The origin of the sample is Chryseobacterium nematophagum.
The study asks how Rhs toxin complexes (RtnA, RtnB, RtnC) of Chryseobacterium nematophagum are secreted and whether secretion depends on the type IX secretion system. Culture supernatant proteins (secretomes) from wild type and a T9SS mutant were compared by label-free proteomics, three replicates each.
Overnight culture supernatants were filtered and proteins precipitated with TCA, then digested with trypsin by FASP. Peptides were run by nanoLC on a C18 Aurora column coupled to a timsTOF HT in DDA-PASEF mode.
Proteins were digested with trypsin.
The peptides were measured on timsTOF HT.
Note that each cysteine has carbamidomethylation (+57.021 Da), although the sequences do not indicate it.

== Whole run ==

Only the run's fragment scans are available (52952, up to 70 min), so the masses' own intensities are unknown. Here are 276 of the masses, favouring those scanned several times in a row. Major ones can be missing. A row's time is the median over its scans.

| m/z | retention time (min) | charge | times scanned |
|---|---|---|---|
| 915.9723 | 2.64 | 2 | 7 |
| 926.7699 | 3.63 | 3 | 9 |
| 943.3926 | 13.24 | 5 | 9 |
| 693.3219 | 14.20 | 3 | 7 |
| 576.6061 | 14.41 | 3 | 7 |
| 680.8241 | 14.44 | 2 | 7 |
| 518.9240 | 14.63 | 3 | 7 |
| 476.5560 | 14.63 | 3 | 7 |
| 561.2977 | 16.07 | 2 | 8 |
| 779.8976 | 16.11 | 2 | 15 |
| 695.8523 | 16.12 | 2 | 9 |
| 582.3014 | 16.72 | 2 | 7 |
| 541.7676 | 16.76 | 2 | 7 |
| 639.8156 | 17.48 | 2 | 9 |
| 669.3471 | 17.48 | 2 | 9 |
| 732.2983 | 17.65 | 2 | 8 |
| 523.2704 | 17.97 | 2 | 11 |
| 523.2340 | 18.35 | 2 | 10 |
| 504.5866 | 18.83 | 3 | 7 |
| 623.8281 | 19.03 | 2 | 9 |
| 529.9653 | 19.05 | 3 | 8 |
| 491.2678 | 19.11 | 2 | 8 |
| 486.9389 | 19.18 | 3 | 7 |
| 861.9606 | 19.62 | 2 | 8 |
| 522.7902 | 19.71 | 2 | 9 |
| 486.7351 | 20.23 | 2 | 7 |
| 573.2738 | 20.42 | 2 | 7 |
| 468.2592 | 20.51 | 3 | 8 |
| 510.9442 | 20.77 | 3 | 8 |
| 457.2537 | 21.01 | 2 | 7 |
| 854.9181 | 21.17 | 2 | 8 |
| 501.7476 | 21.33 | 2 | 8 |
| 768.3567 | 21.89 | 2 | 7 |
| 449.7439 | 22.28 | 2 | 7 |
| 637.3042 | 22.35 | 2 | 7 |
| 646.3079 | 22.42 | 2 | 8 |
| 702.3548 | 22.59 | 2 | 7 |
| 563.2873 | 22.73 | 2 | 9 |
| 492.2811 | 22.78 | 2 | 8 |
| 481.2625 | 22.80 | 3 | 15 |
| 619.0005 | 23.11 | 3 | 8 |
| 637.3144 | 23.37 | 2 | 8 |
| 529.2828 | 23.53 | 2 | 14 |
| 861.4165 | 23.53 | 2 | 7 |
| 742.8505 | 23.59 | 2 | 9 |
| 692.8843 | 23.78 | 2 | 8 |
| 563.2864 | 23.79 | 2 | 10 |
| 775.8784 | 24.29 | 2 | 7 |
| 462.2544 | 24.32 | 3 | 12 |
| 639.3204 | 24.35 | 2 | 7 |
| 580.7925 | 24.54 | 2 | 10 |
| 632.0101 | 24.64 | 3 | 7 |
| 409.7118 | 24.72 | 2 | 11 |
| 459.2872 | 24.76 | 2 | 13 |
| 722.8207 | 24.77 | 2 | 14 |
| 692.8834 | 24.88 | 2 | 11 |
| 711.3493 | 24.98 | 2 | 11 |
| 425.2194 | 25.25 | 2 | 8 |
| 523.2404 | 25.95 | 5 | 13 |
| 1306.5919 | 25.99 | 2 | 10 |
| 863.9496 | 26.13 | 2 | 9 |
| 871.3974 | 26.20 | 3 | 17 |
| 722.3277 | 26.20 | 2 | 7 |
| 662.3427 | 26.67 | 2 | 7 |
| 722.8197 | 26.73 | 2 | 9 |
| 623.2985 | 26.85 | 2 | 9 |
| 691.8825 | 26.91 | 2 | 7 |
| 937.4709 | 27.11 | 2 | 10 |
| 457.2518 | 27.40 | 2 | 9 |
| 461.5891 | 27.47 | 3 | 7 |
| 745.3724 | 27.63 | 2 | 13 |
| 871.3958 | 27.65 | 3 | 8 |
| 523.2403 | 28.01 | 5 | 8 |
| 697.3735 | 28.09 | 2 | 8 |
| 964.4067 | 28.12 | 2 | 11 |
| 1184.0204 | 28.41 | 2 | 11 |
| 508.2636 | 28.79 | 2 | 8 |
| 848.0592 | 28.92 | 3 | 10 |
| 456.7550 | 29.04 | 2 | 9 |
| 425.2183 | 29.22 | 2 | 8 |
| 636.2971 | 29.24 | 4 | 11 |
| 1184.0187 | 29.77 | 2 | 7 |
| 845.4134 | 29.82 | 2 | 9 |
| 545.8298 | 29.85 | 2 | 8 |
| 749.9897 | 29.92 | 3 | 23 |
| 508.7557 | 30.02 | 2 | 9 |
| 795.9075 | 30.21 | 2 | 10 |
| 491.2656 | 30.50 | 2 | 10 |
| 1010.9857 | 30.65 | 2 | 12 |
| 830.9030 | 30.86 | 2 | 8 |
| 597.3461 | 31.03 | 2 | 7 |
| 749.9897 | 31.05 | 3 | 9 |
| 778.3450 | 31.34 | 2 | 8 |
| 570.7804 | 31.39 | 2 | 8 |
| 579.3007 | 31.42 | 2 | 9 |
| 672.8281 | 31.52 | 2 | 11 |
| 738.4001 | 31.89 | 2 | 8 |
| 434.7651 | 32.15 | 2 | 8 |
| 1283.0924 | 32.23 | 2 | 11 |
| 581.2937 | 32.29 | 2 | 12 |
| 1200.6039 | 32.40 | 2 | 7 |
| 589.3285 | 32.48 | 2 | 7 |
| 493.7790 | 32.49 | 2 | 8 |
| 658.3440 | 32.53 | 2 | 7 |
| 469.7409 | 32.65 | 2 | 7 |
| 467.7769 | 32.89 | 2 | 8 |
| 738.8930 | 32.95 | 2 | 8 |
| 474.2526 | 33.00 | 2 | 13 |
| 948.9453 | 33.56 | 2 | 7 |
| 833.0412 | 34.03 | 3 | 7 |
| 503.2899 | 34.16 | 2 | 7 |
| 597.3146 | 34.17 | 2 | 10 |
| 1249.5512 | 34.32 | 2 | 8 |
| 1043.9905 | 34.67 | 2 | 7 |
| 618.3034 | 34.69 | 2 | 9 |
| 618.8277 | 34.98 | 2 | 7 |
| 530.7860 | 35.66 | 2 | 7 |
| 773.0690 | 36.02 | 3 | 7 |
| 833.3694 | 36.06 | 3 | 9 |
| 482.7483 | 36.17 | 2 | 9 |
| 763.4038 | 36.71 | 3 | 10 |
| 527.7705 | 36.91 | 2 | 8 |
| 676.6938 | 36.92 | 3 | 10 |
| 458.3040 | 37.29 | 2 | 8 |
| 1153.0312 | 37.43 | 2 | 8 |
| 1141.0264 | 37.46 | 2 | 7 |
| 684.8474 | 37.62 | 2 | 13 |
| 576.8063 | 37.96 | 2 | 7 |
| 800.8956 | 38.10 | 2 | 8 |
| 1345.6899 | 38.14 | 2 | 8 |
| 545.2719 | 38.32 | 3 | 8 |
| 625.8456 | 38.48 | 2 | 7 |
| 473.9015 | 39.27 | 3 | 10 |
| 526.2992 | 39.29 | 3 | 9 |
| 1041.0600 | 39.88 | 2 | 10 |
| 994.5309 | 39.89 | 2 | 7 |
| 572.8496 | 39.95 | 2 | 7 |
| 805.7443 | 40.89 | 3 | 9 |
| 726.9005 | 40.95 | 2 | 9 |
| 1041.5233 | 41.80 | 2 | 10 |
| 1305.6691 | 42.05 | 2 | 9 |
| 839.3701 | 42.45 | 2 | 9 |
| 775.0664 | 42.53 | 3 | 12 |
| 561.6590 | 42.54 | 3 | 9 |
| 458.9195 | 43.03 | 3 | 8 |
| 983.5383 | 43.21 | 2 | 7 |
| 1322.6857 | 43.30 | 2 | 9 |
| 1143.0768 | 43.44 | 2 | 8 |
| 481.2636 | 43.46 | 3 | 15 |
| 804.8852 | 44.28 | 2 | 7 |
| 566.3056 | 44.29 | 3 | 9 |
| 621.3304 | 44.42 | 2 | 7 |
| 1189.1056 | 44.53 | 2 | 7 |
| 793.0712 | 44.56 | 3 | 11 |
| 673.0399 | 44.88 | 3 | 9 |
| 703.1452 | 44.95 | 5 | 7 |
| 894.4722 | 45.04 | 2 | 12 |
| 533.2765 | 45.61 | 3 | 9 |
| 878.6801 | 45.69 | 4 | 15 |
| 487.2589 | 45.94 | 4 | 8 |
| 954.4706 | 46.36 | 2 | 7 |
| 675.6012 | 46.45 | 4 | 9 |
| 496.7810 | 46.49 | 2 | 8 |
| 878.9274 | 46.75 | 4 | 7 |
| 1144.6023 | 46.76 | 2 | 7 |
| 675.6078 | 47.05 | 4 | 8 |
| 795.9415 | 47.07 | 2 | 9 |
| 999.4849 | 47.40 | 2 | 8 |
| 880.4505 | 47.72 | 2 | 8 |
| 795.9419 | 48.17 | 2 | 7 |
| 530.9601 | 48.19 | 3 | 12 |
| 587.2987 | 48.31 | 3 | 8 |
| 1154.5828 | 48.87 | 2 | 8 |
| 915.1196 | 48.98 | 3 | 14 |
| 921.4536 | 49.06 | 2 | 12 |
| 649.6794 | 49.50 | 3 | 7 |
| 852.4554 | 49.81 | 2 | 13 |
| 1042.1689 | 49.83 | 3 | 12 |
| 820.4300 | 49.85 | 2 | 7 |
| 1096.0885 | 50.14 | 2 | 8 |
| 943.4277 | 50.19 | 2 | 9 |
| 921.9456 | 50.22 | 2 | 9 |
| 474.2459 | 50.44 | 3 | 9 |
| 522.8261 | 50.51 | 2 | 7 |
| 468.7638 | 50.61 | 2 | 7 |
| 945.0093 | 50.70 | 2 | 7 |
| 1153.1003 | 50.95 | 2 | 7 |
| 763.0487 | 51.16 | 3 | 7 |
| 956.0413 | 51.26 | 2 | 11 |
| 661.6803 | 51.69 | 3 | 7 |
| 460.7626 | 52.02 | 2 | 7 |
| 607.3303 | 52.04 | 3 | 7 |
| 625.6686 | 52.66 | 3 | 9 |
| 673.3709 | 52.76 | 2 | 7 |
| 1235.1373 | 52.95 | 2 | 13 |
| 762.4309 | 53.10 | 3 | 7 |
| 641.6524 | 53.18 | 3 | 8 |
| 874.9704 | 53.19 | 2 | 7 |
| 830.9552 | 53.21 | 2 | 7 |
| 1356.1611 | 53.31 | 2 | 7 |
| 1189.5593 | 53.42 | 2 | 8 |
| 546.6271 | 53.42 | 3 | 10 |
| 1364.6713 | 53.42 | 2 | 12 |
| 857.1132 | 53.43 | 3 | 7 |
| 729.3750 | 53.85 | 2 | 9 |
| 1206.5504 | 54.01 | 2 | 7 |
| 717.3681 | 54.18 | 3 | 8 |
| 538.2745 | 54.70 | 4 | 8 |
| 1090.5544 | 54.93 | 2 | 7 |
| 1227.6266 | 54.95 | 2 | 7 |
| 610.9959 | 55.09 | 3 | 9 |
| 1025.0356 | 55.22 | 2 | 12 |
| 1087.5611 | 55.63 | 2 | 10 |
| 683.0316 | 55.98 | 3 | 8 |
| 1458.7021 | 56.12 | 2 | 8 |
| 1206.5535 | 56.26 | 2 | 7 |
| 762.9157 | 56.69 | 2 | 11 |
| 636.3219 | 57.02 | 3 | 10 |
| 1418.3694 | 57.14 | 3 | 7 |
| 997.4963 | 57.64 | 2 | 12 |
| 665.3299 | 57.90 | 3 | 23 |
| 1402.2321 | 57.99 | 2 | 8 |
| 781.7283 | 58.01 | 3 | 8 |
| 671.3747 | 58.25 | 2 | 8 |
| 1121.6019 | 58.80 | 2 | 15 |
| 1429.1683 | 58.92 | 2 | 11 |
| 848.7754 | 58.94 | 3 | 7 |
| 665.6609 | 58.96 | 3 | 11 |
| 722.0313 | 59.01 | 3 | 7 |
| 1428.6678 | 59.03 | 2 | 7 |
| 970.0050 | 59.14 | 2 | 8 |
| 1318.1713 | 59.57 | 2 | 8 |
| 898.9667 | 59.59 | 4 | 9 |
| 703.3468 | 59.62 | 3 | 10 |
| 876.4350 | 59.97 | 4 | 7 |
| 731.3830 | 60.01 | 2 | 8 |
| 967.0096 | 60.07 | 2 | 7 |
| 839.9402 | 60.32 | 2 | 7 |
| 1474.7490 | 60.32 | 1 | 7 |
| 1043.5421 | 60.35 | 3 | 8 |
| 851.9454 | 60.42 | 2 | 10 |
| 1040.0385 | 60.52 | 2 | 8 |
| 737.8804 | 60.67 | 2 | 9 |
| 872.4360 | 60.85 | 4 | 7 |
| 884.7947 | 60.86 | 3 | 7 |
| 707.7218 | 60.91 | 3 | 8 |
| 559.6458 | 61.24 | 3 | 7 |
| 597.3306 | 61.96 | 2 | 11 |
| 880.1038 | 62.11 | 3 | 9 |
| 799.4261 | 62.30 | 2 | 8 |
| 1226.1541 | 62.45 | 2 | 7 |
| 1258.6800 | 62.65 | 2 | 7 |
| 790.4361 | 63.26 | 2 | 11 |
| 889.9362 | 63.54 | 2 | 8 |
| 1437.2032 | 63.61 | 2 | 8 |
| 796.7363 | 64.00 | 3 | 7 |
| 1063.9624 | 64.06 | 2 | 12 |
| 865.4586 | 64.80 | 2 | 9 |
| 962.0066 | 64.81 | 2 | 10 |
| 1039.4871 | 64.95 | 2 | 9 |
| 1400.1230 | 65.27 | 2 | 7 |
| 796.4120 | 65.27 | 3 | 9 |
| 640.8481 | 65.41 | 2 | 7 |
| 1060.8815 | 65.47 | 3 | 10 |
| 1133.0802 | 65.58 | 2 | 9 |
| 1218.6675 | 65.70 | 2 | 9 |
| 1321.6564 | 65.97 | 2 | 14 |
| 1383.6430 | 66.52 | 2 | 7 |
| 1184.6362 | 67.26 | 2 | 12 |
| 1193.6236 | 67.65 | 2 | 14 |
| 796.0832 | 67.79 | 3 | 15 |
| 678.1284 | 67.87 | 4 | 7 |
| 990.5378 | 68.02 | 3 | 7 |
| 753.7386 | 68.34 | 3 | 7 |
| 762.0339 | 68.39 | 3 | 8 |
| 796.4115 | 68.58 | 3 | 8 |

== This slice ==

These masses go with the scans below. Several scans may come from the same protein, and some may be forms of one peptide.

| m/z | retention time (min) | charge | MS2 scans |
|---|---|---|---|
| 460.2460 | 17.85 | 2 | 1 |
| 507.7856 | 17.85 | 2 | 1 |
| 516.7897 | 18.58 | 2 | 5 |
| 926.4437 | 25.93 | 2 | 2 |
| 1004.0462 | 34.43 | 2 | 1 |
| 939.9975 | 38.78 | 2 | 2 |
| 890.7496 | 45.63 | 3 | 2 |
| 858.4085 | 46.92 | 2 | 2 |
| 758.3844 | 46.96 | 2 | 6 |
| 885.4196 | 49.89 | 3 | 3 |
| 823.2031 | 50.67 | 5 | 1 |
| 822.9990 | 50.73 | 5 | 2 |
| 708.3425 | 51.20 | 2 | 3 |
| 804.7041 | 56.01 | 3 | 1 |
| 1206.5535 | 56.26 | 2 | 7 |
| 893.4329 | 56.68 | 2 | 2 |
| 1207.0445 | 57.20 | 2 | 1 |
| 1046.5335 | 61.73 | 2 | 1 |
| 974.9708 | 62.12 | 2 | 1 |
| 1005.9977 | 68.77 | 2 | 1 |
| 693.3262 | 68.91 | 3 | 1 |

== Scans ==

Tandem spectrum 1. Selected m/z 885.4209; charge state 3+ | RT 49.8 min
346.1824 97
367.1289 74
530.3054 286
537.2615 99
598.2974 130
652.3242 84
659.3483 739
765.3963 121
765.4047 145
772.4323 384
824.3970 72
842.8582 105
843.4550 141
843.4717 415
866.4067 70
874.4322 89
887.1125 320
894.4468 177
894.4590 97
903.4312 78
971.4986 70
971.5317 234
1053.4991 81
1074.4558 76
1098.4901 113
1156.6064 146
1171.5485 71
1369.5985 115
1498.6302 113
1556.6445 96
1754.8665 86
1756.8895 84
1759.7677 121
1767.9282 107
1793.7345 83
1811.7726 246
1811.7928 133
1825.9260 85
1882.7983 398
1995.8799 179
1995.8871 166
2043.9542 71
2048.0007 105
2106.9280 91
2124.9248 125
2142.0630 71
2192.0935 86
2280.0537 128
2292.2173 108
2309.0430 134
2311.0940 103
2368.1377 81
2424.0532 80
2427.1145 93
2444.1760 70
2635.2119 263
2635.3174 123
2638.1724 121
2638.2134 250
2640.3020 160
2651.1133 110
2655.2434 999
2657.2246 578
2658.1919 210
Sequences that fit:
1. SRGFGFIEMNDDEGQQAIEALNGR, probability 0.99
From: RNA-binding protein (D1631_10345, A0A3M7TI25)
Peaks accounted for: 659.3483: y6, 843.4717: y8, 1882.7983: b17, 772.4323: y7, 530.3054: y5, 1811.7726: b16, 971.5317: y9, 894.4468: b8, 1995.8871: b18, 1156.6064: y11, 765.4047: b7, 2309.0430: b21, 2124.9248: b19, 1369.5985: b12, 1098.4901: b20(2+), 1498.6302: b13, 346.1824: y3, 2106.9280: b19-H2O, 652.3242: b6, 1793.7345: b16-H2O

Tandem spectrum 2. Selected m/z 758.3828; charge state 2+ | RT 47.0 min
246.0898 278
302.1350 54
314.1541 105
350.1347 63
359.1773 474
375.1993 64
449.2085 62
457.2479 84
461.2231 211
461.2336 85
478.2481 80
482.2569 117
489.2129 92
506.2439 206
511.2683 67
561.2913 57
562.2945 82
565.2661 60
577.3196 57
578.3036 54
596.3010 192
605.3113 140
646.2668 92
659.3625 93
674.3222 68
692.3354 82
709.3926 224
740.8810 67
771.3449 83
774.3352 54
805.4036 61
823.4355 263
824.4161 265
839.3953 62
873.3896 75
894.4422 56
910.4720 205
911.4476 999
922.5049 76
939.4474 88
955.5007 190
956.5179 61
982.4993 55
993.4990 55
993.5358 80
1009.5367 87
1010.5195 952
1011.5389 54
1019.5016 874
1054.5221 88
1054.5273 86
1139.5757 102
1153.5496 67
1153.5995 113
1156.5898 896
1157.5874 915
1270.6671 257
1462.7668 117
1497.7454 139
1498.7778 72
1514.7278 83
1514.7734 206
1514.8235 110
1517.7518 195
Sequences that fit:
1. MNIFVSN(deam)INYATK, probability 0.98
From: RNA-binding protein (D1631_10345, A0A3M7TI25)
Peaks accounted for: 911.4476: y8, 1010.5195: y9, 1157.5874: y10, 359.1773: b3, 246.0898: b2, 824.4161: y7, 1270.6671: y11, 709.3926: y6, 506.2439: b4, 596.3010: y5, 605.3113: b5, 482.2569: y4, 1139.5757: y10-H2O, 489.2129: b4-NH3, 692.3354: b6, 478.2481: a4, 674.3222: b6-H2O, 577.3196: a5, 993.4990: y9-NH3, 302.1350: internal VSN(deam), 578.3036: y5-H2O

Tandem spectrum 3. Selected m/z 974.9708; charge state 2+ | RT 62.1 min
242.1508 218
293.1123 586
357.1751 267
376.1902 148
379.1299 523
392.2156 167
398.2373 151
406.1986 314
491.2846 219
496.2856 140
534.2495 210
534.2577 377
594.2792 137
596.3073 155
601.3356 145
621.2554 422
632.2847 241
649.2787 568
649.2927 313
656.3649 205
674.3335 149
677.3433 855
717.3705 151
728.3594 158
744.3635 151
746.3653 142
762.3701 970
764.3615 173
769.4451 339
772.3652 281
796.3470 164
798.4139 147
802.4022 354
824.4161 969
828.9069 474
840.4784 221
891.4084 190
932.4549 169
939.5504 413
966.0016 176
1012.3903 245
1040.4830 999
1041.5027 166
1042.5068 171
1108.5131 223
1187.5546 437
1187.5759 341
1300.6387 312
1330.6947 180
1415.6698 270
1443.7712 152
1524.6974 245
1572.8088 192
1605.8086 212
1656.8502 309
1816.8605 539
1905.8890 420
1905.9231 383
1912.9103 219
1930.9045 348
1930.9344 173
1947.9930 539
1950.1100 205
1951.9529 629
Sequences that fit:
1. YELQDLFSEFGEVSSAK, probability 0.99
From: RNA-binding protein (D1631_10345, A0A3M7TI25)
Peaks accounted for: 1040.4830: y10, 762.3701: b6, 824.4161: y8, 677.3433: y7, 293.1123: b2, 649.2787: b5, 828.9069: y15(2+), 1187.5546: y11, 534.2577: b4, 406.1986: b3, 1300.6387: y12, 772.3652: y14(2+), 1415.6698: y13, 357.1751: internal LQD, 491.2846: y5, 242.1508: internal LQ, 891.4084: b7-H2O, 392.2156: y4, 744.3635: b6-H2O, 594.2792: y11(2+)

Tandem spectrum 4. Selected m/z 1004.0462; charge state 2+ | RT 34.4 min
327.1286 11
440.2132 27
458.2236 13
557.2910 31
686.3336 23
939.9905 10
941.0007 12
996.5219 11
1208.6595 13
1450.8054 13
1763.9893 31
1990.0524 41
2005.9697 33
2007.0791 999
Sequences that fit:
1. NETLVEIGKDNSVGLYKK, probability 0.90
From: Uncharacterized protein (D1631_08865, A0A3M7TH98)
Peaks accounted for: 2007.0791: precursor, 1763.9893: y16, 557.2910: b5, 440.2132: b4-H2O, 686.3336: b6, 458.2236: b4, 1208.6595: y11, 327.1286: b3-H2O

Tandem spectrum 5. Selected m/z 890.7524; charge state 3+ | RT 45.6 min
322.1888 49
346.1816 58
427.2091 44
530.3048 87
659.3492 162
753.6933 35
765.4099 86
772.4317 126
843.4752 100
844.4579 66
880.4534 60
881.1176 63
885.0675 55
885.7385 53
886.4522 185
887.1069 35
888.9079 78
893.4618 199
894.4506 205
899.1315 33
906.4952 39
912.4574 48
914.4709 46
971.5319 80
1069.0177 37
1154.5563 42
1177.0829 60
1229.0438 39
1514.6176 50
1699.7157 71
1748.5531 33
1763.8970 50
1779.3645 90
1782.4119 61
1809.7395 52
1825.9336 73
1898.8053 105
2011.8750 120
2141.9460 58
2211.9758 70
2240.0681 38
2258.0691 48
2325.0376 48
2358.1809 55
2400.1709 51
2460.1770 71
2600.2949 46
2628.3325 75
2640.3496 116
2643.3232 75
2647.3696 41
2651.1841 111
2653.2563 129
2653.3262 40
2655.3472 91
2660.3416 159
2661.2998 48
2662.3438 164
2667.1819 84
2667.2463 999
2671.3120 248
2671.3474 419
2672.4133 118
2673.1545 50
Compared with scan 1, this peptide measures about 15.99 Da heavier. The peaks in common include scan 1's b7, b8, y3, y5, y6, y7, y8 and y9. Moved by the same mass: that scan's b13 to 1514.6176, b17 to 1898.8053, b18 to 2011.8750, b21 to 2325.0376.
Sequences that fit:
1. SRGFGFIEM(ox)NDDEGQQAIEALNGR, probability 0.90
From: RNA-binding protein (D1631_10345, A0A3M7TI25)
Peaks accounted for: 894.4506: b8, 659.3492: y6, 772.4317: y7, 2011.8750: b18, 1898.8053: b17, 843.4752: y8, 530.3048: y5, 765.4099: b7, 971.5319: y9, 888.9079: y16(2+), 1699.7157: b15, 2211.9758: b20, 346.1816: y3, 885.0675: precursor-NH3(3+), 1809.7395: b16-H2O, 1514.6176: b13, 2325.0376: b21

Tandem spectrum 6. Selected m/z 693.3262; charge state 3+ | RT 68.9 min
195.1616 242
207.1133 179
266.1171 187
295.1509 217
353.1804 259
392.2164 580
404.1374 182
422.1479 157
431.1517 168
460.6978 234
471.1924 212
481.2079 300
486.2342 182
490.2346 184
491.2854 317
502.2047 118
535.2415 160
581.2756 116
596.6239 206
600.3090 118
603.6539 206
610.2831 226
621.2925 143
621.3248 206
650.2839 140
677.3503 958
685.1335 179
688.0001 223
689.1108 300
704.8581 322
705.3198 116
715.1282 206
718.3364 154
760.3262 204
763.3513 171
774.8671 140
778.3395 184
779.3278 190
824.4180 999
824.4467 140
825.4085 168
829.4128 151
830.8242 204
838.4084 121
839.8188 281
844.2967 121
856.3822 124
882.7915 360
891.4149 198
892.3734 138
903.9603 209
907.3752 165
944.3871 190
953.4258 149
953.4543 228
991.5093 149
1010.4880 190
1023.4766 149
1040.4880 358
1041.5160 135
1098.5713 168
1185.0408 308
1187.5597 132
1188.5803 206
Relative to scan 3, this peptide measures about 129.03 Da heavier. The peaks in common include that scan's y4, y5, y7, y8, y10 and y11. Moved by the same mass: that scan's b3 to 535.2415 (b4 here), b6 to 891.4149 (b7 here).
Sequences that fit:
1. EYELQDLFSEFGEVSSAK, probability 0.99
From: RNA-binding protein (D1631_10345, A0A3M7TI25)
Peaks accounted for: 824.4180: y8, 677.3503: y7, 392.2164: y4, 1040.4880: y10, 491.2854: y5, 953.4543: y9, 760.3262: b6-H2O, 891.4149: b7, 778.3395: b6, 535.2415: b4, 1023.4766: y10-NH3, 1187.5597: y11

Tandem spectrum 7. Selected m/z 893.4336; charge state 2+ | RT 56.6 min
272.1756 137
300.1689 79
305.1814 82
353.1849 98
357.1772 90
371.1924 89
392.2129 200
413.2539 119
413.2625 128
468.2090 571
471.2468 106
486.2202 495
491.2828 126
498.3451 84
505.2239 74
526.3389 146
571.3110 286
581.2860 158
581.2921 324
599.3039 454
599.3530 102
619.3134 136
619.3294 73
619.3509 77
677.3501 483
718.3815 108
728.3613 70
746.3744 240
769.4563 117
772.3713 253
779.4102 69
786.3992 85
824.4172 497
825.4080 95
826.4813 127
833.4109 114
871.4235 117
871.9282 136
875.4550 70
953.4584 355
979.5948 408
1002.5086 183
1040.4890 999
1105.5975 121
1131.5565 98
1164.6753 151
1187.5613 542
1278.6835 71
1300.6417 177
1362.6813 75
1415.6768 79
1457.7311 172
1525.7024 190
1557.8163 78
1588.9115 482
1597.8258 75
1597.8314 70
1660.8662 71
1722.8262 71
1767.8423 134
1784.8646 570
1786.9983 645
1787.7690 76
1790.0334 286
Against scan 3, this peptide measures about 163.07 Da lighter. Shared peaks include scan 3's y5, y7, y8, y10, y11, y12, y13 and y14(2+). Moved by the same mass: scan 3's b4 to 371.1924 (b3 here), b6 to 599.3039 (b5 here).
Sequences that fit:
1. ELQDLFSEFGEVSSAK, probability 0.99
From: RNA-binding protein (D1631_10345, A0A3M7TI25)
Peaks accounted for: 1040.4890: y10, 468.2090: b4-H2O, 1187.5613: y11, 824.4172: y8, 486.2202: b4, 677.3501: y7, 599.3039: b5, 953.4584: y9, 581.2921: b5-H2O, 571.3110: a5, 772.3713: y14(2+), 746.3744: b6, 392.2129: y4, 1525.7024: y14-H2O, 1300.6417: y12, 491.2828: y5, 833.4109: b7, 718.3815: a6, 353.1849: b3-H2O, 357.1772: internal LQD, 371.1924: b3, 305.1814: y3, 1415.6768: y13, 728.3613: b6-H2O

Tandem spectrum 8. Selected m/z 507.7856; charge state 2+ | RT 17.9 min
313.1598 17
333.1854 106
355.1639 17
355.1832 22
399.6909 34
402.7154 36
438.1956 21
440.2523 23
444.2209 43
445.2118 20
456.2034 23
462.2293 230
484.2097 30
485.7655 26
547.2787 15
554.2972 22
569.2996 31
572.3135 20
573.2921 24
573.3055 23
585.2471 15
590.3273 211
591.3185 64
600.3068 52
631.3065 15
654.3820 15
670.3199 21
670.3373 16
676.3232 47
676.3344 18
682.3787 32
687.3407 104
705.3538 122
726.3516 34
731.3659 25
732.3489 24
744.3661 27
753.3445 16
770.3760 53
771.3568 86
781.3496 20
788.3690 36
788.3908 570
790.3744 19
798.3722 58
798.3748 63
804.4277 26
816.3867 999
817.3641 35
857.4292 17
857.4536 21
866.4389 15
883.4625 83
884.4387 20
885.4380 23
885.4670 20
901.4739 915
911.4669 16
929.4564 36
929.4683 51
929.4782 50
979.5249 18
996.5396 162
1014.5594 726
Sequences that fit:
1. IIT(-h2o)DKETGR, probability 0.80
2. IITD(-h2o)KETGR, probability 0.10
From: RNA-binding protein (D1631_10345, A0A3M7TI25)
Peaks accounted for (top candidate): 901.4739: y8, 1014.5594: precursor, 788.3908: y7, 462.2293: y4, 590.3273: y5, 705.3538: y6, 333.1854: y3, 687.3407: y6-H2O, 771.3568: y7-NH3, 883.4625: y8-H2O, 770.3760: y7-H2O, 444.2209: y4-H2O, 682.3787: b6, 440.2523: internal IT(-h2o)DK, 573.3055: y5-NH3, 572.3135: y5-H2O, 654.3820: a6

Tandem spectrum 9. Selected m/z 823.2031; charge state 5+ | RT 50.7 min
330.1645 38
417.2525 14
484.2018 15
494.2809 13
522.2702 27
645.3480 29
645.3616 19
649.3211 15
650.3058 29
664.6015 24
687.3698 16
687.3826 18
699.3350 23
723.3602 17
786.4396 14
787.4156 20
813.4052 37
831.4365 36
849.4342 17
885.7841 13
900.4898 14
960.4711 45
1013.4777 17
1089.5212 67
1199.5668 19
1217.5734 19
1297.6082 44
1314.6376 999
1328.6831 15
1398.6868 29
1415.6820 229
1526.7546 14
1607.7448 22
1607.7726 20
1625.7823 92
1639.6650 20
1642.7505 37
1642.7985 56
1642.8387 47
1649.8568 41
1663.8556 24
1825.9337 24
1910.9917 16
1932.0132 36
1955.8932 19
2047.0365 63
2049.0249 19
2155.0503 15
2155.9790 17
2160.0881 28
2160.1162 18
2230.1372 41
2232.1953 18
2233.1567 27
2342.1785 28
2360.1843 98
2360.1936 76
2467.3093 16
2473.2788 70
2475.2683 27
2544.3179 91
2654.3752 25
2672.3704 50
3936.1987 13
Sequences that fit:
1. GFGFIEMNDDEGQQAIEALN(deam)GREFN(deam)GKELNVSEAKPR, probability 0.80
From: RNA-binding protein (D1631_10345, A0A3M7TI25), if the peptide is right
Peaks accounted for: 2360.1843: y21, 2544.3179: y23, 2473.2788: y22, 2047.0365: y18, 2672.3704: y24, 1932.0132: y17, 2342.1785: y21-H2O, 522.2702: b5, 2654.3752: y24-H2O, 1639.6650: b15, 687.3826: y6, 2160.1162: y19, 900.4898: y8, 786.4396: y7, 494.2809: a5

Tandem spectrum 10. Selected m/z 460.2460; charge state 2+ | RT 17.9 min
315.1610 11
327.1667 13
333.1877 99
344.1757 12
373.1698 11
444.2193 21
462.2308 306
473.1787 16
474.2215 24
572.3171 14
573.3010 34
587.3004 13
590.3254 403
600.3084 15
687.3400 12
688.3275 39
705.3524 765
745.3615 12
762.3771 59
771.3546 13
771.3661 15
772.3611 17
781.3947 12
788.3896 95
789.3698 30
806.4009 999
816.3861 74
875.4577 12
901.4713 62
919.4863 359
Sequences that fit:
1. ITDKETGR, probability 0.99
From: RNA-binding protein (D1631_10345, A0A3M7TI25)
Peaks accounted for: 806.4009: y7, 705.3524: y6, 590.3254: y5, 919.4863: precursor, 462.2308: y4, 333.1877: y3, 788.3896: y7-H2O, 688.3275: y6-NH3, 573.3010: y5-NH3, 789.3698: y7-NH3, 474.2215: internal TDKE, 444.2193: y4-H2O, 572.3171: y5-H2O, 587.3004: b5, 344.1757: y6-H2O(2+), 687.3400: y6-H2O, 373.1698: internal DKE

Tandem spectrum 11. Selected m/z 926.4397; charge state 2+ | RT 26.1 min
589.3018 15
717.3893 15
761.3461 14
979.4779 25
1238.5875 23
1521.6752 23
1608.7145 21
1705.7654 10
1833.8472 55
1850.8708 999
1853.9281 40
Sequences that fit:
1. NSQNAVCVFDKQEGQK, probability 0.90
From: tRNA-2-methylthio-N(6)-dimethylallyladenosine synthase (miaB, A0A3M7LDP1)
Peaks accounted for: 979.4779: y8, 1238.5875: y10, 717.3893: y6, 589.3018: y5, 1705.7654: b15

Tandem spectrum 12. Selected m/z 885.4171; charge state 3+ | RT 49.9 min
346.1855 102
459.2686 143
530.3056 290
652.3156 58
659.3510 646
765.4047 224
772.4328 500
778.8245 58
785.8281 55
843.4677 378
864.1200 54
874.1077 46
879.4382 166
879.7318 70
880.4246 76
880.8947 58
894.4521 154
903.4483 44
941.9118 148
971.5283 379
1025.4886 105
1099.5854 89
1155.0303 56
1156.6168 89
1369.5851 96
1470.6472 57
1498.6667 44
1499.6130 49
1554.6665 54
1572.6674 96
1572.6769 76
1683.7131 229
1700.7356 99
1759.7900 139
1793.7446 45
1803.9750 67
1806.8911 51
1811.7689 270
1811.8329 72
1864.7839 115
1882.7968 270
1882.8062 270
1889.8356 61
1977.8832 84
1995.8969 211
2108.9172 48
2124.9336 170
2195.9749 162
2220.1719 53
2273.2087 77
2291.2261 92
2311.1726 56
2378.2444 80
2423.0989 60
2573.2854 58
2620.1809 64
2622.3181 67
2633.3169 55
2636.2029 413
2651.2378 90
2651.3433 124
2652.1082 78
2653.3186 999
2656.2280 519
Same precursor as scan 1 and at about the same time. Recurring here: scan 1's b19, y3, y5, y6, y7, y8, y9 and y11.
Sequences that fit:
1. SRGFGFIEMNDDEGQQAIEALNGR, probability 0.99
From: RNA-binding protein (D1631_10345, A0A3M7TI25)
Peaks accounted for: 659.3510: y6, 772.4328: y7, 971.5283: y9, 843.4677: y8, 530.3056: y5, 1811.7689: b16, 1882.8062: b17, 1683.7131: b15, 765.4047: b7, 1995.8969: b18, 2124.9336: b19, 2195.9749: b20, 894.4521: b8, 941.9118: b17(2+), 459.2686: y4, 1864.7839: b17-H2O, 1025.4886: b9, 346.1855: y3, 1369.5851: b12, 1099.5854: y10, 1156.6168: y11, 1977.8832: b18-H2O, 879.7318: precursor-NH3(3+), 1889.8356: y17, 2423.0989: b22, 652.3156: b6, 880.8947: y16(2+), 1155.0303: b21(2+), 1793.7446: b16-H2O, 1498.6667: y14-NH3

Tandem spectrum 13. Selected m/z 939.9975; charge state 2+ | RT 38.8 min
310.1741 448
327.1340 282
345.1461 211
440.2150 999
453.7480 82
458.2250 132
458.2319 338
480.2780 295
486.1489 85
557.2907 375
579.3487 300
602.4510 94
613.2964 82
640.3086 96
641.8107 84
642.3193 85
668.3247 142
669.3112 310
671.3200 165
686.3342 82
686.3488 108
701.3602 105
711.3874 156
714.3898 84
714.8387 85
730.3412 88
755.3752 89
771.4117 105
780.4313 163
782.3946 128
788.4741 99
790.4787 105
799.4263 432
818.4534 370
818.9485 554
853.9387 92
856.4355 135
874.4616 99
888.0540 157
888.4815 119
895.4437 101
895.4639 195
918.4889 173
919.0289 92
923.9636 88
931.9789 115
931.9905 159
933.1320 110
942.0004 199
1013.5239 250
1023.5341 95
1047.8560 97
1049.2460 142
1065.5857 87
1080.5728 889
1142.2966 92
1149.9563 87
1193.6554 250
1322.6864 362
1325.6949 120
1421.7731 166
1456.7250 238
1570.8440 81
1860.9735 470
Relative to scan 4, this peptide measures about 128.10 Da lighter. Shared peaks include that scan's b4, b5 and b6. Moved by the same mass: that scan's y11 to 1080.5728 (y10 here).
Sequences that fit:
1. NETLVEIGKDNSVGLYK, probability 0.99
From: Uncharacterized protein (D1631_08865, A0A3M7TH98)
Peaks accounted for: 440.2150: b4-H2O, 1080.5728: y10, 818.9485: y15(2+) M+1, 310.1741: y2, 799.4263: b7, 557.2907: b5, 818.4534: y15(2+), 1322.6864: y12, 669.3112: b6-NH3, 579.3487: y5, 480.2780: y4, 327.1340: b3-H2O, 1193.6554: y11, 1456.7250: b14, 345.1461: b3, 1421.7731: y13, 780.4313: y7, 711.3874: y13(2+), 668.3247: b6-H2O, 856.4355: b8, 458.2250: b4, 782.3946: b7-NH3, 895.4437: y8, 874.4616: y16-NH3(2+), 1023.5341: y9, 642.3193: b12-NH3(2+), 641.8107: b12-H2O(2+), 686.3342: b6

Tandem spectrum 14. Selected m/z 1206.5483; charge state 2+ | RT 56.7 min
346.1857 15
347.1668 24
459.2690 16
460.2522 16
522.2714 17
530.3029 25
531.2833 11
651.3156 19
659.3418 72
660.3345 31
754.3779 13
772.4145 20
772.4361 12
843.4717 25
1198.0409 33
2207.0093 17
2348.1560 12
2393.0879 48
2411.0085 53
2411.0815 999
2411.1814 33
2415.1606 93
Sequences that fit:
1. GFGFIEMNDDEGQQAIEALNGR with an M+1 precursor, probability 0.45
2. GFGFIEMNDDEGQQ(deam)AIEALNGR, probability 0.15
3. GFGFIEMNDDEGQ(deam)QAIEALNGR, probability 0.15
4. GFGFIEMN(deam)DDEGQQAIEALNGR, probability 0.10
From: RNA-binding protein (D1631_10345, A0A3M7TI25)
Peaks accounted for (top candidate): 659.3418: y6, 530.3029: y5, 843.4717: y8, 651.3156: b6, 522.2714: b5, 2207.0093: y20, 459.2690: y4, 346.1857: y3, 772.4361: y7

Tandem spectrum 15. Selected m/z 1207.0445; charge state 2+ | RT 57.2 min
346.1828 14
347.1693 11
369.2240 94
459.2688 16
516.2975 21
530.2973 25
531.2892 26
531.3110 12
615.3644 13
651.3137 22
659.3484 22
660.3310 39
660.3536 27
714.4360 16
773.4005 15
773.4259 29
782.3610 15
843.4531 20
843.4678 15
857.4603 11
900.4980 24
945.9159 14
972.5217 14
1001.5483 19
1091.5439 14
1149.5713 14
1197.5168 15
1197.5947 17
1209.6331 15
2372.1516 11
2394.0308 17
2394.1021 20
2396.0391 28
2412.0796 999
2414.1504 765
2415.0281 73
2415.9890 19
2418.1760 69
Sequences that fit:
1. GFGFIEMNDDEGQQAIEALN(deam)GR with an M+1 precursor, probability 0.65
2. GFGFIEMNDDEGQ(deam)Q(deam)AIEALNGR, probability 0.05
From: RNA-binding protein (D1631_10345, A0A3M7TI25), if the peptide is right
Peaks accounted for (top candidate): 2412.0796: precursor, 660.3310: y6, 773.4259: y7, 531.2892: y5, 651.3137: b6, 1197.5168: precursor-H2O(2+), 782.3610: b7, 945.9159: y17(2+), 972.5217: y9, 347.1693: y3

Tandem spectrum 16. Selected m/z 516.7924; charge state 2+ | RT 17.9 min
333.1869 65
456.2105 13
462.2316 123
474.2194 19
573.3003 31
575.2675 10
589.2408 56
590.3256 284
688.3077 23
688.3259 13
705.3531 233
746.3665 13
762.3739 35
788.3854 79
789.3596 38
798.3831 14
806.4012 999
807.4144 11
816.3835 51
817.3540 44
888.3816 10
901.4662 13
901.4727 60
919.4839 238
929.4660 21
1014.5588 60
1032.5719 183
Against scan 10, the neutral mass is about 113.09 Da heavier. Shared peaks include scan 10's y3, y4, y5, y6 and y7.
Sequences that fit:
1. IITDKETGR, probability 0.99
From: RNA-binding protein (D1631_10345, A0A3M7TI25)
Peaks accounted for: 806.4012: y7, 590.3256: y5, 919.4839: y8, 705.3531: y6, 1032.5719: precursor, 462.2316: y4, 788.3854: y7-H2O, 333.1869: y3, 901.4727: y8-H2O, 573.3003: y5-NH3, 474.2194: internal TDKE, 688.3259: y6-NH3

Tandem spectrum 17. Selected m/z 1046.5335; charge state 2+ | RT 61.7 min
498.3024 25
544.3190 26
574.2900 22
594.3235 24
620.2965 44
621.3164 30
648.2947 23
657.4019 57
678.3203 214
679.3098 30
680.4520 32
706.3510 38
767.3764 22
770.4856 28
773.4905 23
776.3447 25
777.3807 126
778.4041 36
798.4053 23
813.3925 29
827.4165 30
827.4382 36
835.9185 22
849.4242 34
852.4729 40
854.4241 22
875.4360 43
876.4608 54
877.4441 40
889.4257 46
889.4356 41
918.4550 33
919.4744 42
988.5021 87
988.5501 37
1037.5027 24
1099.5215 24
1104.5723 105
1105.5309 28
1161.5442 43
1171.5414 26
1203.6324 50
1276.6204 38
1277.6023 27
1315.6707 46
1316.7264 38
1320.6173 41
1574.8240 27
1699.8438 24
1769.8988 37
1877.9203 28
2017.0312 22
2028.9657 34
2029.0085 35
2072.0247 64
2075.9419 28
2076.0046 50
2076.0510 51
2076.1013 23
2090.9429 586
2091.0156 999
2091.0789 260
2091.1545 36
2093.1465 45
Sequences that fit:
1. FLEEEQLVDLVVGPDAYR, probability 0.90
From: tRNA-2-methylthio-N(6)-dimethylallyladenosine synthase (miaB, A0A3M7LDP1)
Peaks accounted for: 678.3203: y6, 777.3807: y7, 1104.5723: y10, 988.5021: b8, 876.4608: y8, 1203.6324: y11, 889.4257: b7, 1315.6707: b11, 620.2965: a5, 1316.7264: y12, 778.4041: y14-H2O(2+), 776.3447: b6, 648.2947: b5

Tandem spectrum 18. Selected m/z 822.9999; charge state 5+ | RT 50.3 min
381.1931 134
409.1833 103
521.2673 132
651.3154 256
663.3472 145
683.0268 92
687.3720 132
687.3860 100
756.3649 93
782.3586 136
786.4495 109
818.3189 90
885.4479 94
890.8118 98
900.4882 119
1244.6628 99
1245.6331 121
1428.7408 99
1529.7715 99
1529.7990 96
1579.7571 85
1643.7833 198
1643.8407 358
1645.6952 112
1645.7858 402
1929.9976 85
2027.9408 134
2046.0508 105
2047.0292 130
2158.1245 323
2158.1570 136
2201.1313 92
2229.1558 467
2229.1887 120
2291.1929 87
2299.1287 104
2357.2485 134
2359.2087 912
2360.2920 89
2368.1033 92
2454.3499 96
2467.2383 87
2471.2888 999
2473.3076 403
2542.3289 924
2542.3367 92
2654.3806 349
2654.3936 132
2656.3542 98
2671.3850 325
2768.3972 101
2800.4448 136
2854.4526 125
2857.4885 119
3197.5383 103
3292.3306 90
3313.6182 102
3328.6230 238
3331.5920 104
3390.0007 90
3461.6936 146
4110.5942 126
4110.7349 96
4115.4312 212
Sequences that fit:
1. GFGFIEMNDDEGQQAIEALN(deam)GREFNGKELNVSEAKPR, probability 0.35
2. GFGFIEMNDDEGQQAIEALNGREFN(deam)GKELNVSEAKPR, probability 0.35
3. GFGFIEMNDDEGQQ(deam)AIEALNGREFNGKELNVSEAKPR, probability 0.05
From: RNA-binding protein (D1631_10345, A0A3M7TI25), if the peptide is right
Peaks accounted for (top candidate): 2359.2087: y21, 2654.3806: y24-NH3, 2671.3850: y24, 651.3154: b6, 782.3586: b7, 381.1931: a4, 687.3720: y6, 900.4882: y8, 786.4495: y7, 2046.0508: y18, 409.1833: b4, 3197.5383: y29-H2O, 1428.7408: y26(2+)

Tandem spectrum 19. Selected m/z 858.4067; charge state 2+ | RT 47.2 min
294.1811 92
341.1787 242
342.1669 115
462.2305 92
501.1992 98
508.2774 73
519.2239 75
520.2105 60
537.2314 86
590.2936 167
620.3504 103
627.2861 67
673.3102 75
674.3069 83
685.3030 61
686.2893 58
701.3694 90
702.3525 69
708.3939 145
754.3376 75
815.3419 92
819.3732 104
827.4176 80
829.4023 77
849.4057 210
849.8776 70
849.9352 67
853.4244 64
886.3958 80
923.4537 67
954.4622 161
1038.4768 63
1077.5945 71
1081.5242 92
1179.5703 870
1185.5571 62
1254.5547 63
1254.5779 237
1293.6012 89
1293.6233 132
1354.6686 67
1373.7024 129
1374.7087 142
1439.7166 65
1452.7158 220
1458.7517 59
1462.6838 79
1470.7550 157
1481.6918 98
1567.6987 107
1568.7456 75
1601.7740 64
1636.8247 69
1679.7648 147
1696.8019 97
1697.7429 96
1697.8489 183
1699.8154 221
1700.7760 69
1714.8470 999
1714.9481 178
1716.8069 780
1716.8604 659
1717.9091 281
Sequences that fit:
1. FSTSNPQDMSLDVFK, probability 0.99
From: tRNA-2-methylthio-N(6)-dimethylallyladenosine synthase (miaB, A0A3M7LDP1)
Peaks accounted for: 1179.5703: y10, 849.4057: precursor-H2O(2+), 590.2936: y10(2+), 954.4622: y8, 708.3939: y6, 1293.6233: y11, 1481.6918: y13, 294.1811: y2, 537.2314: b5, 519.2239: b5-H2O, 1568.7456: y14, 508.2774: y4, 849.8776: precursor-NH3(2+), 520.2105: b5-NH3

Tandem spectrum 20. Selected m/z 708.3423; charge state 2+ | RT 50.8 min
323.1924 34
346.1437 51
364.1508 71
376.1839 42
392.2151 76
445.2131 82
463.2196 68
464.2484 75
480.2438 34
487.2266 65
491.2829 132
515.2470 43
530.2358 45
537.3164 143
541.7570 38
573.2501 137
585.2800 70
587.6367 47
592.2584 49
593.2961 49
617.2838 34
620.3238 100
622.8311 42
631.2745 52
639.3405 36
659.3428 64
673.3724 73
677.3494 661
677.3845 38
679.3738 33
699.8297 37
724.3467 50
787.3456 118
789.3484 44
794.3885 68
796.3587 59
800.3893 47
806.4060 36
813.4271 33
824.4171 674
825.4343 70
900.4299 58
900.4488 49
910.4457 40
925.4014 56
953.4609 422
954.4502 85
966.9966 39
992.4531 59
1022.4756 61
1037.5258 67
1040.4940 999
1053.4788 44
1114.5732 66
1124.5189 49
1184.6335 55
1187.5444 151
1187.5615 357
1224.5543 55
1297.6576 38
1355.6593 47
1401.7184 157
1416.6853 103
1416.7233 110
Compared with scan 7, this peptide measures about 370.18 Da lighter. Shared peaks include that scan's y4, y5, y7, y8, y9, y10 and y11. Shifted by that mass: that scan's b6 to 376.1839 (b3 here), b7 to 463.2196 (b4 here).
Sequences that fit:
1. DLFSEFGEVSSAK, probability 0.99
From: RNA-binding protein (D1631_10345, A0A3M7TI25)
Peaks accounted for: 1040.4940: y10, 824.4171: y8, 677.3494: y7, 953.4609: y9, 1187.5615: y11, 491.2829: y5, 620.3238: y6, 445.2131: b4-H2O, 392.2151: y4, 364.1508: internal FSE, 585.2800: y11-H2O(2+), 463.2196: b4, 659.3428: y7-H2O, 1022.4756: y10-H2O, 796.3587: b7, 925.4014: b8, 346.1437: internal FSE-H2O, 592.2584: b5, 376.1839: b3, 699.8297: precursor-NH3(2+), 806.4060: y8-H2O

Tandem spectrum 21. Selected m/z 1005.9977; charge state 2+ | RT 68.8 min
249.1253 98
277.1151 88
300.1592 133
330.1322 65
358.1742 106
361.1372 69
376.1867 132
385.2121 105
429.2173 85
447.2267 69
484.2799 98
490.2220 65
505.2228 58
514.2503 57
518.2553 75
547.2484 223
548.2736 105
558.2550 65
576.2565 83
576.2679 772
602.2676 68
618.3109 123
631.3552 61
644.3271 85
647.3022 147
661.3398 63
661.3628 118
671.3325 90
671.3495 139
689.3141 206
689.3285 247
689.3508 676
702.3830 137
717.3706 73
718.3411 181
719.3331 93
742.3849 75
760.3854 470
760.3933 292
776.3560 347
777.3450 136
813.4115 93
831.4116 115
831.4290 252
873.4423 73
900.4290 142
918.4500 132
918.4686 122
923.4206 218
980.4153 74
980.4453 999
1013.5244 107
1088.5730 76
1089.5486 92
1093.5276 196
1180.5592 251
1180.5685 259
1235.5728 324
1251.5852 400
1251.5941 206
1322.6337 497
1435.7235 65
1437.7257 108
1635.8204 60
Sequences that fit:
1. EFVAEIAASLGFSAAGNNDK, probability 0.99
From: DUF58 domain-containing protein (D1631_07960, A0A3M7LF96)
Peaks accounted for: 980.4453: y10, 576.2679: b5, 689.3508: b6, 1322.6337: y14, 760.3854: b7, 776.3560: y8, 831.4290: b8, 1180.5592: y12, 547.2484: y5, 923.4206: y9, 689.3141: y7, 1251.5941: y13, 1093.5276: y11, 900.4290: b9-H2O, 376.1867: b3, 918.4500: b9, 1013.5244: b10-H2O, 358.1742: b3-H2O, 548.2736: a5, 249.1253: a2, 813.4115: b8-H2O, 671.3325: b6-H2O, 277.1151: b2, 429.2173: b4-H2O, 1088.5730: b11, 742.3849: b7-H2O, 447.2267: b4, 558.2550: b5-H2O, 490.2220: y4, 1435.7235: y15, 1635.8204: b17

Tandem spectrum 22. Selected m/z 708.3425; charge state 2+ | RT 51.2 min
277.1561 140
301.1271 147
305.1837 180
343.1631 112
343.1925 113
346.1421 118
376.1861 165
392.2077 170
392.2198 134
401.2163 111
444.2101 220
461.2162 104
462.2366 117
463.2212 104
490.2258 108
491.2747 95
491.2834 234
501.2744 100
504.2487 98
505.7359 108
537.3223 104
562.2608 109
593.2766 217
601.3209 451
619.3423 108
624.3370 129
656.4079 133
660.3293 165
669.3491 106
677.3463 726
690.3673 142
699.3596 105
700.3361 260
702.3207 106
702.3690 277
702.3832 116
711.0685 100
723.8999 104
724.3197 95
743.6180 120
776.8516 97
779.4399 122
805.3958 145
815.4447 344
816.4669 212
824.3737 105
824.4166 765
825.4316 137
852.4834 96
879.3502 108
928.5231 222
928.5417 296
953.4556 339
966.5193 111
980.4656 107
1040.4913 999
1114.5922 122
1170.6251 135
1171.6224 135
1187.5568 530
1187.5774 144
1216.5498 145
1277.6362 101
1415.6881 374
The same precursor as scan 20 and at about the same time. The peaks in common include that scan's b4, y4, y5, y7, y8, y9, y10 and y11.
Sequences that fit:
1. DLFSEFGEVSSAK, probability 0.99
From: RNA-binding protein (D1631_10345, A0A3M7TI25)
Peaks accounted for: 1040.4913: y10, 824.4166: y8, 677.3463: y7, 1187.5568: y11, 953.4556: y9, 491.2834: y5, 305.1837: y3, 376.1861: b3, 660.3293: y7-NH3, 392.2198: y4, 463.2212: b4

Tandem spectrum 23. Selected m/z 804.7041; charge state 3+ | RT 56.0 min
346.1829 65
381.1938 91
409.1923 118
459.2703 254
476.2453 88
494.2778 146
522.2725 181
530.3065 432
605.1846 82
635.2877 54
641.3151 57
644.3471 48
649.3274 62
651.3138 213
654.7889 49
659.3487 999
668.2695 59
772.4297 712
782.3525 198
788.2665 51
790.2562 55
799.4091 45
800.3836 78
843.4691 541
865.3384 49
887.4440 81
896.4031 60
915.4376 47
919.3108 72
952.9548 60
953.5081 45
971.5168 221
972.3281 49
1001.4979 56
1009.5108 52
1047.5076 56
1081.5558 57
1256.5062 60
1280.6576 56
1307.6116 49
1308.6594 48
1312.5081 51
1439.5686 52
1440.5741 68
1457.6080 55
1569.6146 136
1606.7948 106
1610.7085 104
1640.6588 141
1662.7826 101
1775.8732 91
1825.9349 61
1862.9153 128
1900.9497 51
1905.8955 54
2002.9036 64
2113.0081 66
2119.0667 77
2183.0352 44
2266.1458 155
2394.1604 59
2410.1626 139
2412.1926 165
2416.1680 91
Sequences that fit:
1. GFGFIEMNDDEGQQAIEALNGR with an M+1 precursor, probability 0.85
From: RNA-binding protein (D1631_10345, A0A3M7TI25)
Peaks accounted for: 659.3487: y6, 772.4297: y7, 843.4691: y8, 530.3065: y5, 459.2703: y4, 971.5168: y9, 651.3138: b6, 782.3525: b7, 522.2725: b5, 494.2778: a5, 409.1923: b4, 381.1938: a4, 1440.5741: b13, 346.1829: y3, 2002.9036: y18, 896.4031: b8, 1312.5081: b12, 953.5081: y9-H2O

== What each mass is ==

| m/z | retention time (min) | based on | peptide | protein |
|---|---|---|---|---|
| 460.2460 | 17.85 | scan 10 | ITDKETGR | RNA-binding protein (A0A3M7TI25) |
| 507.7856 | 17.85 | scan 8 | IIT(-h2o)DKETGR (site uncertain) | RNA-binding protein (A0A3M7TI25) |
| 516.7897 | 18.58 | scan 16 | IITDKETGR | RNA-binding protein (A0A3M7TI25) |
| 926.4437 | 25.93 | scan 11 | NSQNAVCVFDKQEGQK | miaB |
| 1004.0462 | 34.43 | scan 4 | NETLVEIGKDNSVGLYKK | Uncharacterized protein (A0A3M7TH98) |
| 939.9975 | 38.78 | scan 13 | NETLVEIGKDNSVGLYK | Uncharacterized protein (A0A3M7TH98) |
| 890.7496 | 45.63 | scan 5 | SRGFGFIEM(ox)NDDEGQQAIEALNGR | RNA-binding protein (A0A3M7TI25) |
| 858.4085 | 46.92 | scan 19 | FSTSNPQDMSLDVFK | miaB |
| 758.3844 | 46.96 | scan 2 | MNIFVSN(deam)INYATK | RNA-binding protein (A0A3M7TI25) |
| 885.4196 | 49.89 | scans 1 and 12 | SRGFGFIEMNDDEGQQAIEALNGR | RNA-binding protein (A0A3M7TI25) |
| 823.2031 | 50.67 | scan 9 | GFGFIEMNDDEGQQAIEALN(deam)GREFN(deam)GKELNVSEAKPR (uncertain) | RNA-binding protein (A0A3M7TI25), if the peptide is right |
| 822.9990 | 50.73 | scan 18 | GFGFIEMNDDEGQQAIEALN(deam)GREFNGKELNVSEAKPR (only a guess) | RNA-binding protein (A0A3M7TI25), if the peptide is right |
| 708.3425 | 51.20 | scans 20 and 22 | DLFSEFGEVSSAK | RNA-binding protein (A0A3M7TI25) |
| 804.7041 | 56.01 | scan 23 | GFGFIEMNDDEGQQAIEALNGR with an M+1 precursor | RNA-binding protein (A0A3M7TI25) |
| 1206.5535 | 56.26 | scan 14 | GFGFIEMNDDEGQQAIEALNGR with an M+1 precursor (modification uncertain) | RNA-binding protein (A0A3M7TI25) |
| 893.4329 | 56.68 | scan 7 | ELQDLFSEFGEVSSAK | RNA-binding protein (A0A3M7TI25) |
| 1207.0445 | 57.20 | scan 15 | GFGFIEMNDDEGQQAIEALN(deam)GR with an M+1 precursor (uncertain) | RNA-binding protein (A0A3M7TI25), if the peptide is right |
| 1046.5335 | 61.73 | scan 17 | FLEEEQLVDLVVGPDAYR | miaB |
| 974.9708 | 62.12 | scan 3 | YELQDLFSEFGEVSSAK | RNA-binding protein (A0A3M7TI25) |
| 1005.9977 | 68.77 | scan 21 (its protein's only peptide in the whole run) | EFVAEIAASLGFSAAGNNDK | DUF58 domain-containing protein (A0A3M7LF96) (rests on one peptide) |
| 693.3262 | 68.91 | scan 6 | EYELQDLFSEFGEVSSAK | RNA-binding protein (A0A3M7TI25) |

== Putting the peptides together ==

- Scans 1, 2, 3, 5, 6, 7, 8, 10, 12, 14, 16, 20, 22 and 23: 9 peptides of RNA-binding protein (D1631_10345, A0A3M7TI25). These scans cover residues 1-64 of its 120 residues. Scans 9, 15 and 18 may belong here too.
- Scans 4 and 13: 2 peptides of Uncharacterized protein (D1631_08865, A0A3M7TH98). These scans cover residues 25-42 of its 175 residues.
- Scans 11, 17 and 19: 3 peptides of tRNA-2-methylthio-N(6)-dimethylallyladenosine synthase (miaB, A0A3M7LDP1). These scans cover residues 113-130, 271-285 and 440-455 of its 476 residues.